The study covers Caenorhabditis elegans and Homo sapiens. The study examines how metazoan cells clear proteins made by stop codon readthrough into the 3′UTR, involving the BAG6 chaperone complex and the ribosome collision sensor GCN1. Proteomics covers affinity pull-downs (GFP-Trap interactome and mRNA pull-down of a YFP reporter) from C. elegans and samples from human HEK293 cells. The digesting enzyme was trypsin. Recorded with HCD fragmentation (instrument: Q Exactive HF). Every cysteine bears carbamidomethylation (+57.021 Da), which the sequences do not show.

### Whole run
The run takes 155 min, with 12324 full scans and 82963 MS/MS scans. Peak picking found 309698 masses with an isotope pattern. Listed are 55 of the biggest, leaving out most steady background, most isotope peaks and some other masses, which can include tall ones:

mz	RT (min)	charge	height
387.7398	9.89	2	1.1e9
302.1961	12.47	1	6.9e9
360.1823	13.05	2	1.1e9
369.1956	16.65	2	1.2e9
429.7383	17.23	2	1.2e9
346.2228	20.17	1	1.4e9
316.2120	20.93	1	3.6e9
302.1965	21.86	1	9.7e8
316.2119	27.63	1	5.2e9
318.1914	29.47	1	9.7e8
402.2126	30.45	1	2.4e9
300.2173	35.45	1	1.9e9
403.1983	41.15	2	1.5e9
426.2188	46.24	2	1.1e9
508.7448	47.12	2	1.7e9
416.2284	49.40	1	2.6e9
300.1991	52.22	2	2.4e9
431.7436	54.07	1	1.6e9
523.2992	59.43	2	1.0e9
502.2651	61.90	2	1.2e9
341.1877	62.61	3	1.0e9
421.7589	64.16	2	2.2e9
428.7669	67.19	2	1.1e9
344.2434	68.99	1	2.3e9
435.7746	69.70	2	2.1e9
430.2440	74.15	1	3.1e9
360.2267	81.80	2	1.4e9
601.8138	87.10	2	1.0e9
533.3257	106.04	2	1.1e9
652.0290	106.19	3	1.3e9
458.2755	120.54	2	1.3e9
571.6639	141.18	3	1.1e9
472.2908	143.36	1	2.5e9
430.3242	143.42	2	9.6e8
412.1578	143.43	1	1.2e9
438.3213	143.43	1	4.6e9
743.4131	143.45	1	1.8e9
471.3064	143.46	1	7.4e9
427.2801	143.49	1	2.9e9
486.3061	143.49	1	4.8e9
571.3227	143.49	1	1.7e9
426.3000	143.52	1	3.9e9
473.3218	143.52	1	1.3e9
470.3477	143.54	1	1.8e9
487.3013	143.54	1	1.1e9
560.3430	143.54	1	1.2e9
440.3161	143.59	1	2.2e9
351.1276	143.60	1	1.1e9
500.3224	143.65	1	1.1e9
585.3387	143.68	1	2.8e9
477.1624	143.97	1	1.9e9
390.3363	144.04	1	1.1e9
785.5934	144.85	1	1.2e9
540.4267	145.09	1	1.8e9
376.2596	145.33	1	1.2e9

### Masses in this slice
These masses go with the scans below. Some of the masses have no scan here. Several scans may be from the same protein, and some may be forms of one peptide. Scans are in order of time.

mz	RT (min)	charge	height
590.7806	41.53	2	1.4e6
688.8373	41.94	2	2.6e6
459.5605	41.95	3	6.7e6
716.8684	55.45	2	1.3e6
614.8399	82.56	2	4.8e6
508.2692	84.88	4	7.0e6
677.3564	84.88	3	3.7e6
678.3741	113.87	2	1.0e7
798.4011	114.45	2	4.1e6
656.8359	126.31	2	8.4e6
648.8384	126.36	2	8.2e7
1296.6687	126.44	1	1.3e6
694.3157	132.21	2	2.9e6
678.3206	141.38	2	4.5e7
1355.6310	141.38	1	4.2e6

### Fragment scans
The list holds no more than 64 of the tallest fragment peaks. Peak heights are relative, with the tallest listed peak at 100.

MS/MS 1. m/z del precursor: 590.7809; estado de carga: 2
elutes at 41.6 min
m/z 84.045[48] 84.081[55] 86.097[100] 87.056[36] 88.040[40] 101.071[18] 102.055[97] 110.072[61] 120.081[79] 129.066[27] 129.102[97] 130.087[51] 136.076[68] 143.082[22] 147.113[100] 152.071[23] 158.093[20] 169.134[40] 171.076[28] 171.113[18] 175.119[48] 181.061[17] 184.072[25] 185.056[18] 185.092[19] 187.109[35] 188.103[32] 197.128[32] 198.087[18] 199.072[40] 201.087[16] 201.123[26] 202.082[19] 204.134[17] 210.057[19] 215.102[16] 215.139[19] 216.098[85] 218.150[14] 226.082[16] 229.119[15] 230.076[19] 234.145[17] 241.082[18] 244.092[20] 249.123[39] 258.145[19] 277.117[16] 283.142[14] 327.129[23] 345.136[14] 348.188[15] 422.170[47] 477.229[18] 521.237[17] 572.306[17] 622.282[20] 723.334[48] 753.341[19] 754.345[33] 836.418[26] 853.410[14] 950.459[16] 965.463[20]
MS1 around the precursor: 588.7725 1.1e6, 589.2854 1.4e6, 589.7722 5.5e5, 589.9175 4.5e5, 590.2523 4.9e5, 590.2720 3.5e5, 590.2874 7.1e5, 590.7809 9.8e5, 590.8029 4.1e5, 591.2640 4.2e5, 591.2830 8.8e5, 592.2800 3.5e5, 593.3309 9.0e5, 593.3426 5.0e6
Putative IDs:
  NTELTTVCDK 99%
Fragment assignments:
mz,ion
147.113,y1
422.170,y3
521.237,y4
622.282,y5
723.334,y6
836.418,y7
965.463,y8
216.098,b2
345.136,b3
129.102,y1-18
130.087,y1-17
198.087,b2-18
199.072,b2-17
327.129,b3-18
87.056,a1
188.103,a2
84.045,imm E-18
84.081,imm K-17
86.097,imm L/I
88.040,imm D
102.055,imm E

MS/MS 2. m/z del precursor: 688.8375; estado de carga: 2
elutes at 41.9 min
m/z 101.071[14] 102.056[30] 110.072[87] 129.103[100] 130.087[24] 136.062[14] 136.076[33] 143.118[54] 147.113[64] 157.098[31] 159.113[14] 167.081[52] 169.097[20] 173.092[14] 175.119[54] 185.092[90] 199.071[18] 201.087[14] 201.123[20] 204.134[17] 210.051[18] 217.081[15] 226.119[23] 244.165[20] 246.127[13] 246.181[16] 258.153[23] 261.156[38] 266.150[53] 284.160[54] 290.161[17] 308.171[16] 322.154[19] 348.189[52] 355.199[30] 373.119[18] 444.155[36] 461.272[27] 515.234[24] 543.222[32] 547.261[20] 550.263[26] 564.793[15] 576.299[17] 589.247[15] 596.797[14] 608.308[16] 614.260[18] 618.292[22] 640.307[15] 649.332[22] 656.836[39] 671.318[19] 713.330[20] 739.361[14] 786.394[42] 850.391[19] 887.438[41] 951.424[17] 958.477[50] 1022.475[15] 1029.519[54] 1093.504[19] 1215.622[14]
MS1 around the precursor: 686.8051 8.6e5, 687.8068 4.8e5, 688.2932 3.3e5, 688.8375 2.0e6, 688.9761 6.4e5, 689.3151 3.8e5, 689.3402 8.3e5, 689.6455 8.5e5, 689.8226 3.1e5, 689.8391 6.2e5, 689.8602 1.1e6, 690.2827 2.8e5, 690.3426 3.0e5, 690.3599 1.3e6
Putative IDs:
  PSVAATHVYEM[+15.9949]R 99%
Fragment assignments:
mz,ion
175.119,y1
322.154,y2
614.260,y4
713.330,y5
850.391,y6
951.424,y7
1022.475,y8
1093.504,y9
547.261,y9^2+
596.797,y10^2+
640.307,y11^2+
185.092,b2
284.160,b3
355.199,b4
550.263,y4-64
649.332,y5-64
786.394,y6-64
887.438,y7-64
958.477,y8-64
1029.519,y9-64
564.793,y10-64^2+
608.308,y11-64^2+
167.081,b2-18
266.150,b3-18
157.098,a2
656.836,precursor-64^2+
102.056,imm E
110.072,imm H
136.076,imm Y

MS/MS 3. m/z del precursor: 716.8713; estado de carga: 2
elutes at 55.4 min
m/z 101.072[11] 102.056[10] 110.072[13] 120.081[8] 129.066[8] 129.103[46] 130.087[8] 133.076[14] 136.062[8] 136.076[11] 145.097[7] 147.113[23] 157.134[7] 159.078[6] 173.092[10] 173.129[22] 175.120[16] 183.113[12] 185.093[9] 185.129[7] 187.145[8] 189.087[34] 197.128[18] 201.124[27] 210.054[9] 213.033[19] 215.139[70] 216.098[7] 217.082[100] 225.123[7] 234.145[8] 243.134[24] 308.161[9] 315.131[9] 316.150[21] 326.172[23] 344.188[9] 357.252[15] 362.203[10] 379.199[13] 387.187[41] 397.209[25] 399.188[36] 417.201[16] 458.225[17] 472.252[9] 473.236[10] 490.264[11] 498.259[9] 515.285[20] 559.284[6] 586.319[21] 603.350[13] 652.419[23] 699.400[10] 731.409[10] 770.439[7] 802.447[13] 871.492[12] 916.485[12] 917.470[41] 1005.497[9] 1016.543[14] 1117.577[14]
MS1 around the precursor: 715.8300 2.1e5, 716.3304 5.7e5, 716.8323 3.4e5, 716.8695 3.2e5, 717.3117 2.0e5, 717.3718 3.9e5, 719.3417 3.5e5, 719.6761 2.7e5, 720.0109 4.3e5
Putative IDs:
  SEVTVN[+0.9840]AQLQQSK 99%
Fragment assignments:
mz,ion
147.113,y1
234.145,y2
362.203,y3
490.264,y4
603.350,y5
731.409,y6
802.447,y7
917.470,y8
1016.543,y9
1117.577,y10
217.082,b2
316.150,b3
417.201,b4
129.103,y1-18
130.087,y1-17
344.188,y3-18
472.252,y4-18
473.236,y4-17
586.319,y5-17
399.188,b4-18
498.259,b5-18
189.087,a2
315.131,int N[+0.9840]AQ
387.187,int TVN[+0.9840]A
101.072,imm Q
102.056,imm E

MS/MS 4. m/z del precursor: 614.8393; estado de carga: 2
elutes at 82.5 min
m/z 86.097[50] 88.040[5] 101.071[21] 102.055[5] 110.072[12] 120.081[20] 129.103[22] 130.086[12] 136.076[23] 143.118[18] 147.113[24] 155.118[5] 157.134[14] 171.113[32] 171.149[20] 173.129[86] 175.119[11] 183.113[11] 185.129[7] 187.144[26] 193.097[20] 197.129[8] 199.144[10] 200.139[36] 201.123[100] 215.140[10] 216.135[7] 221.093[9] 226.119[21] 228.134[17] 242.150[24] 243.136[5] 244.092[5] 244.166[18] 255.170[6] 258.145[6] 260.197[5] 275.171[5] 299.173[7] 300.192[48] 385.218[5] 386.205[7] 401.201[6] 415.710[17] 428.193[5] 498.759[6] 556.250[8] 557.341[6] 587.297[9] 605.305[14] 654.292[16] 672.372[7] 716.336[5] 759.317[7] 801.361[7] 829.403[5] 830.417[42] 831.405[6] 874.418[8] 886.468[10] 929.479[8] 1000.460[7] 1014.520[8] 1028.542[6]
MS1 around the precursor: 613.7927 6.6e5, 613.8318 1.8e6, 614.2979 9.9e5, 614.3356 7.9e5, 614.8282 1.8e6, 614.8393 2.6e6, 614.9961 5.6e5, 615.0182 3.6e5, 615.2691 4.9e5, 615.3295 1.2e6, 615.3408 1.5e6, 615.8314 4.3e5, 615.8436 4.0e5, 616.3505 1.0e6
Putative IDs:
  TVVVPQW[+15.9949]QQK 75%
Fragment assignments:
mz,ion
147.113,y1
275.171,y2
605.305,y4
830.417,y6
415.710,y6^2+
929.479,y7
1028.542,y8
201.123,b2
300.192,b3
129.103,y1-18
130.086,y1-17
258.145,y2-17
385.218,y3-18
386.205,y3-17
587.297,y4-18
716.336,y5-17
183.113,b2-18
173.129,a2
428.193,int PQW[+15.9949]
556.250,int PQW[+15.9949]Q
101.071,imm Q

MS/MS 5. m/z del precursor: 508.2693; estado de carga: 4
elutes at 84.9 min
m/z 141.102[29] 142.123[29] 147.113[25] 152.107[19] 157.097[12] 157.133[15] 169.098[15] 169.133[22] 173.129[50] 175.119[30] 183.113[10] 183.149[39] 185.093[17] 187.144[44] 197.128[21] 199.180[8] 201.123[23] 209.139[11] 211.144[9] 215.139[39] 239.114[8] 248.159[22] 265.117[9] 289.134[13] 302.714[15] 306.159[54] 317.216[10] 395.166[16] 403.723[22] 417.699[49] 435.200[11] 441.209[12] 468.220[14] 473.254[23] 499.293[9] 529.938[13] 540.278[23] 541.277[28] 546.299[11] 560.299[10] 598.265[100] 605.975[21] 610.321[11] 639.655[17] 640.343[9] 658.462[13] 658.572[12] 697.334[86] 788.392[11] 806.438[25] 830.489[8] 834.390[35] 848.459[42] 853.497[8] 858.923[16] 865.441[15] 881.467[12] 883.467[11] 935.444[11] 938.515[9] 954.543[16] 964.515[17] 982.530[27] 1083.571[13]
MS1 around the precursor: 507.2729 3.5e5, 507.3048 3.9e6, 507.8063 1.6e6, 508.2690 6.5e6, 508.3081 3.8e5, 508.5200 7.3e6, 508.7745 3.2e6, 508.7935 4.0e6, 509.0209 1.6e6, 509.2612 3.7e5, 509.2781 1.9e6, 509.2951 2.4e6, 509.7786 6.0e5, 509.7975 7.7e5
Putative IDs:
  LTVEARPSVAATHVYEMR 99%
Fragment assignments:
mz,ion
175.119,y1
306.159,y2
435.200,y3
598.265,y4
697.334,y5
834.390,y6
417.699,y6^2+
935.444,y7
468.220,y7^2+
529.938,y14^3+
858.923,y15^2+
605.975,y16^3+
639.655,y17^3+
215.139,b2
289.134,y2-17
197.128,b2-18
187.144,a2
157.097,int PS-28
173.129,int TV-28
183.113,int TV-18
185.093,int PS
201.123,int TV
239.114,int TH

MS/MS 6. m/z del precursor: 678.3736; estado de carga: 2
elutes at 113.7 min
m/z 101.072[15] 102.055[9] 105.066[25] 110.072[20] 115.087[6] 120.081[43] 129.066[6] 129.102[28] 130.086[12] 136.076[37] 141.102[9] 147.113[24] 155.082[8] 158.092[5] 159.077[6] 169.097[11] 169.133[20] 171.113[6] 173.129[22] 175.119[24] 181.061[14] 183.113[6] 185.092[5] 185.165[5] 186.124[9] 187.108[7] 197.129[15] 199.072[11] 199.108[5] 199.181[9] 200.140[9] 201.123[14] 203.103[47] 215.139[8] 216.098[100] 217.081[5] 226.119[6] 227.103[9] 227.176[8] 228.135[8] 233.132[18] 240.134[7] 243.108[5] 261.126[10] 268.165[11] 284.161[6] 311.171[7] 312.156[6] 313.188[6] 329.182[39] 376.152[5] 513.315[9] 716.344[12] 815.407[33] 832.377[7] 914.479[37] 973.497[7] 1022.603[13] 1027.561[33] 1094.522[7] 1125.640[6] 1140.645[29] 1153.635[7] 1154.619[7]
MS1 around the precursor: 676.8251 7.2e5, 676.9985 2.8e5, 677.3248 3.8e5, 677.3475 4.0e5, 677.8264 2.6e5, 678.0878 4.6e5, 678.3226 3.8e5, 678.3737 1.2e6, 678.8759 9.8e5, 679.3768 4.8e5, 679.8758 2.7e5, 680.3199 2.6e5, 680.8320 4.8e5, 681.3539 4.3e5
Putative IDs:
  SQLLVVRPEMPS 99%
Fragment assignments:
mz,ion
203.103,y2
716.344,y6
815.407,y7
914.479,y8
1027.561,y9
1140.645,y10
216.098,b2
329.182,b3
1022.603,b9
1153.635,b10
185.092,y2-18
199.072,b2-17
311.171,b3-18
312.156,b3-17
1125.640,a10
101.072,imm Q
102.055,imm E

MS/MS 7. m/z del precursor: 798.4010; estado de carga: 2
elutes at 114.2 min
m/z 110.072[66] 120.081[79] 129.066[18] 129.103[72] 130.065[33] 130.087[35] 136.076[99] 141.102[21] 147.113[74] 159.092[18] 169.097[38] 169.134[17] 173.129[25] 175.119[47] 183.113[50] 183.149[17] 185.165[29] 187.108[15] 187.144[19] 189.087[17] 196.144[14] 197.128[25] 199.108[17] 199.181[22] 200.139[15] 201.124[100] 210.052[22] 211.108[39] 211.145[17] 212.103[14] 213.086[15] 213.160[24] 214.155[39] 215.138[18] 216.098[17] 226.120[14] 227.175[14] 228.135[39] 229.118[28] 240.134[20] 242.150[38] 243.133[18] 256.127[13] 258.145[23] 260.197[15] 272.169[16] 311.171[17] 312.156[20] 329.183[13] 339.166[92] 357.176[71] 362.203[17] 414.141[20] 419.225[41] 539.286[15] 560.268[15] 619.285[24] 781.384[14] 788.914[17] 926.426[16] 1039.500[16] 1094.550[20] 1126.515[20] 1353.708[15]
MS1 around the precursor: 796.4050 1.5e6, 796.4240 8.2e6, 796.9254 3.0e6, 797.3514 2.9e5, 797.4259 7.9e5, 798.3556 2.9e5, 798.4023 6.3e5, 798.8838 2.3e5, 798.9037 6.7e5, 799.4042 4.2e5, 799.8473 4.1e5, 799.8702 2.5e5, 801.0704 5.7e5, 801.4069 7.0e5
Putative IDs:
  EVQLSLTSTW[+31.9898]GSQK 85%
Fragment assignments:
mz,ion
147.113,y1
362.203,y3
419.225,y4
926.426,y8
1039.500,y9
229.118,b2
357.176,b3
129.103,y1-18
130.087,y1-17
258.145,y2-17
619.285,y5-18
211.108,b2-18
339.166,b3-18
539.286,b5-18
201.124,a2
329.183,a3
159.092,imm W

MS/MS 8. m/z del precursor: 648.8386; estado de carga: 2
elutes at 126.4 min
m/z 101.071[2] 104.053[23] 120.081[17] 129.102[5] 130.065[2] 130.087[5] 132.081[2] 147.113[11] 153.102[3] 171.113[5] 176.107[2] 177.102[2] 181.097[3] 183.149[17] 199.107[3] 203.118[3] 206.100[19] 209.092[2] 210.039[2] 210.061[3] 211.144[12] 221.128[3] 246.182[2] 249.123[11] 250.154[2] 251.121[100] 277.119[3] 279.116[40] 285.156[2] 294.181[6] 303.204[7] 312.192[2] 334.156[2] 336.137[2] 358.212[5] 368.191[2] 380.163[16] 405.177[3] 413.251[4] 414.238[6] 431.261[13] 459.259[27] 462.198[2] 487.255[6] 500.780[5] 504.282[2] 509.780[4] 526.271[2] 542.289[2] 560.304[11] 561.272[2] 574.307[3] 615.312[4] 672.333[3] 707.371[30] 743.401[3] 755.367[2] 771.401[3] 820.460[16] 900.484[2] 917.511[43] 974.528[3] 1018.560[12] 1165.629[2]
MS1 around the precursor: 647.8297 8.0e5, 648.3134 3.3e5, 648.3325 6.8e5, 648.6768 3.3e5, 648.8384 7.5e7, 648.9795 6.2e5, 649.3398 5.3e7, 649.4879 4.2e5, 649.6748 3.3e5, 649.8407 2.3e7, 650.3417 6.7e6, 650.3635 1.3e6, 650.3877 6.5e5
Putative IDs:
  MFTPLFEQGVK 99%
Fragment assignments:
mz,ion
147.113,y1
246.182,y2
303.204,y3
431.261,y4
560.304,y5
707.371,y6
820.460,y7
917.511,y8
459.259,y8^2+
1018.560,y9
509.780,y9^2+
1165.629,y10
279.116,b2
380.163,b3
129.102,y1-18
130.087,y1-17
413.251,y4-18
414.238,y4-17
542.289,y5-18
900.484,y8-17
500.780,y9-18^2+
574.307,y10-18^2+
251.121,a2
171.113,int TP-28
181.097,int TP-18
183.149,int PL-28
199.107,int TP
211.144,int PL
221.128,int FT-28
249.123,int FT
277.119,int FE
285.156,int QGV
294.181,int TPL-18
312.192,int TPL
358.212,int PLF
405.177,int FEQ
462.198,int FEQG
487.255,int PLFE
615.312,int PLFEQ
672.333,int PLFEQG
101.071,imm Q
104.053,imm M
120.081,imm F

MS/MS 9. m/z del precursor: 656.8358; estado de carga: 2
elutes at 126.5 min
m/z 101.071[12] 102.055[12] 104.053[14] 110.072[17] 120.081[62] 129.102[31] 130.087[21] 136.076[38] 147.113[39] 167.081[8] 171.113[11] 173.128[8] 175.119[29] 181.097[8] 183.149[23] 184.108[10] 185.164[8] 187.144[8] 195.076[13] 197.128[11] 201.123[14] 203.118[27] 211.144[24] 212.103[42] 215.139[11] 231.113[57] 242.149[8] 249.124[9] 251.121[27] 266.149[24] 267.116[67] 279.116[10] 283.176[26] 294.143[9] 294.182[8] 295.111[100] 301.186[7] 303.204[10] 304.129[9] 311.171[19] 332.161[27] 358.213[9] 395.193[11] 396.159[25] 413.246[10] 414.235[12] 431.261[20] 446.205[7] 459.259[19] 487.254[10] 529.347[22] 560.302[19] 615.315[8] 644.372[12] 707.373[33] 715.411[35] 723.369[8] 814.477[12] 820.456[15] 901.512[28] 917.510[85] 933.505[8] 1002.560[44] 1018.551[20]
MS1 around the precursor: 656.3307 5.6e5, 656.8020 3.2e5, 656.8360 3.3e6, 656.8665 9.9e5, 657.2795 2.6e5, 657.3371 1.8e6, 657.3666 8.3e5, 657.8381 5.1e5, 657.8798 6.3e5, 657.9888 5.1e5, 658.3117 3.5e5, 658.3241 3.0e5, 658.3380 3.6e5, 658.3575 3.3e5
Relative to scan 8, this peptide measures about 15.99 Da heavier. Shared peaks include that scan's y3, y4, y5, y6, y7, y8, y8^2+ and y9. Moved by the same mass: scan 8's b2 to 295.111, b3 to 396.159.
Putative IDs:
  M[+15.9949]FTPLFEQGVK 99%
Fragment assignments:
mz,ion
147.113,y1
303.204,y3
431.261,y4
560.302,y5
707.373,y6
820.456,y7
917.510,y8
459.259,y8^2+
1018.551,y9
295.111,b2
396.159,b3
129.102,y1-18
130.087,y1-17
414.235,y4-17
231.113,b2-64
332.161,b3-64
267.116,a2
183.149,int PL-28
211.144,int PL
249.124,int FT
358.213,int PLF
487.254,int PLFE
615.315,int PLFEQ
101.071,imm Q
102.055,imm E
104.053,imm M
120.081,imm F

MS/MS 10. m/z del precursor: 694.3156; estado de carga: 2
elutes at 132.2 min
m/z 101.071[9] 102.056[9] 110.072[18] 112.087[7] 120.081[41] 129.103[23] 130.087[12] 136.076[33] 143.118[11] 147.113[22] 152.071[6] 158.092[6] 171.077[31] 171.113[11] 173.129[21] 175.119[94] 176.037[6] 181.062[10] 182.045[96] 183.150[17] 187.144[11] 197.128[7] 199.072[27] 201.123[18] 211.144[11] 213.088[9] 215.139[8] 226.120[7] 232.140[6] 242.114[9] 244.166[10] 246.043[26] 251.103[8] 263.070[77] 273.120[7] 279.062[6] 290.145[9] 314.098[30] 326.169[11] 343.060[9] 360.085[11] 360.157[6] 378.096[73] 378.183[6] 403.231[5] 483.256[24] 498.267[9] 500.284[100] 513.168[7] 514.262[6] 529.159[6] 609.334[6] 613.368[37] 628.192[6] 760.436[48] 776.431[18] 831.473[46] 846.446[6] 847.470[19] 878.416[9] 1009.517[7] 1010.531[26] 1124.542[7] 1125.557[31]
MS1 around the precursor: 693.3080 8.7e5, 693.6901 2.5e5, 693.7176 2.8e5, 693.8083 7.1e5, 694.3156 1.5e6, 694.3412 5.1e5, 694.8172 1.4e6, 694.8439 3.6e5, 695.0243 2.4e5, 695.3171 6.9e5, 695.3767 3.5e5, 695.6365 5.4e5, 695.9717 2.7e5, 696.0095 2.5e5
Putative IDs: unknown

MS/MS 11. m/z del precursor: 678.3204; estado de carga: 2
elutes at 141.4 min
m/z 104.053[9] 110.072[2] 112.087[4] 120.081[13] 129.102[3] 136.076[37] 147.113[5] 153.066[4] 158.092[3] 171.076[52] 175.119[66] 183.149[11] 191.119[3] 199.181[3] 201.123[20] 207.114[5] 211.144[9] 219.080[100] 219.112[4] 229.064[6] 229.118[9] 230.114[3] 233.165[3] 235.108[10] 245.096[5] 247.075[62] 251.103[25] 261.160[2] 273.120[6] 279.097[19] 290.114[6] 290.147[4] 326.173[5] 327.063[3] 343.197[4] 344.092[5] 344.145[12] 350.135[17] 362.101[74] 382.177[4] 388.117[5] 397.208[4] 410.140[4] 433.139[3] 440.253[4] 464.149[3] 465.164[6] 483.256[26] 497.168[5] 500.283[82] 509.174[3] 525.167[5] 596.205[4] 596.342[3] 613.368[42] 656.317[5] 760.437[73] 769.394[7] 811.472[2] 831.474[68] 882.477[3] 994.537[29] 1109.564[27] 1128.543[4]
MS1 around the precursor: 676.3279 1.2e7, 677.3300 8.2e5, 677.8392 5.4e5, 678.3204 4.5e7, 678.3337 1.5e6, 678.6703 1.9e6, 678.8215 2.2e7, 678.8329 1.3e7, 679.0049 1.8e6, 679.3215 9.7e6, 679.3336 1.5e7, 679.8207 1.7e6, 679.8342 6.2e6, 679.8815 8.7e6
Putative IDs:
  DMDYAFLPIDR 99%
Fragment assignments:
mz,ion
175.119,y1
290.147,y2
500.283,y4
613.368,y5
760.437,y6
831.474,y7
994.537,y8
1109.564,y9
247.075,b2
362.101,b3
525.167,b4
596.205,b5
158.092,y1-17
273.120,y2-17
483.256,y4-17
596.342,y5-17
229.064,b2-18
344.092,b3-18
219.080,a2
497.168,a4
183.149,int LP-28
191.119,int AF-28
201.123,int ID-28
207.114,int YA-28
211.144,int LP
219.112,int AF
229.118,int ID
233.165,int FL-28
235.108,int YA
251.103,int DY-28
261.160,int FL
279.097,int DY
326.173,int PID
350.135,int DYA
382.177,int YAF
410.140,int MDY
104.053,imm M
112.087,imm R-17
120.081,imm F
136.076,imm Y

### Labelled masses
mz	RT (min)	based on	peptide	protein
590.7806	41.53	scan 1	NTELTTVCDK	vit-2
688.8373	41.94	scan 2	PSVAATHVYEM[+15.9949]R	vit-2 (or a close relative)
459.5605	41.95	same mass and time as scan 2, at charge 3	PSVAATHVYEM[+15.9949]R	vit-2 (or a close relative)
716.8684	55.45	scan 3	SEVTVN[+0.9840]AQLQQSK	vit-2 (or a close relative)
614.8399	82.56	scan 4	TVVVPQW[+15.9949]QQK (uncertain)	vit-2 (or a close relative), if the peptide is right
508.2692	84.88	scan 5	LTVEARPSVAATHVYEMR	vit-2 (or a close relative)
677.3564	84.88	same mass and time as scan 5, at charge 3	LTVEARPSVAATHVYEMR	vit-2 (or a close relative)
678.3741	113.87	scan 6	SQLLVVRPEMPS	vit-2 (or a close relative)
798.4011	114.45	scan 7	EVQLSLTSTW[+31.9898]GSQK	vit-2 (or a close relative)
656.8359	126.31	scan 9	M[+15.9949]FTPLFEQGVK	vit-2 (or a close relative)
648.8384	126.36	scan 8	MFTPLFEQGVK	vit-2 (or a close relative)
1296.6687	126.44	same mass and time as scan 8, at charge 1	MFTPLFEQGVK	vit-2 (or a close relative)
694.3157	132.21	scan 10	no label	-
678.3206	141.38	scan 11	DMDYAFLPIDR	vit-2
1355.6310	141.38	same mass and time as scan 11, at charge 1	DMDYAFLPIDR	vit-2

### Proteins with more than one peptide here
- Scans 1, 2, 3, 5, 6, 7, 8, 9 and 11: 8 peptides of Vitellogenin-2 (vit-2, P05690). These scans cover residues 778-788, 869-897, 1093-1102, 1129-1140, 1152-1165 and 1167-1179 of its 1613 residues. 6 of the peptides could also come from a close relative. Scan 4 may belong here too.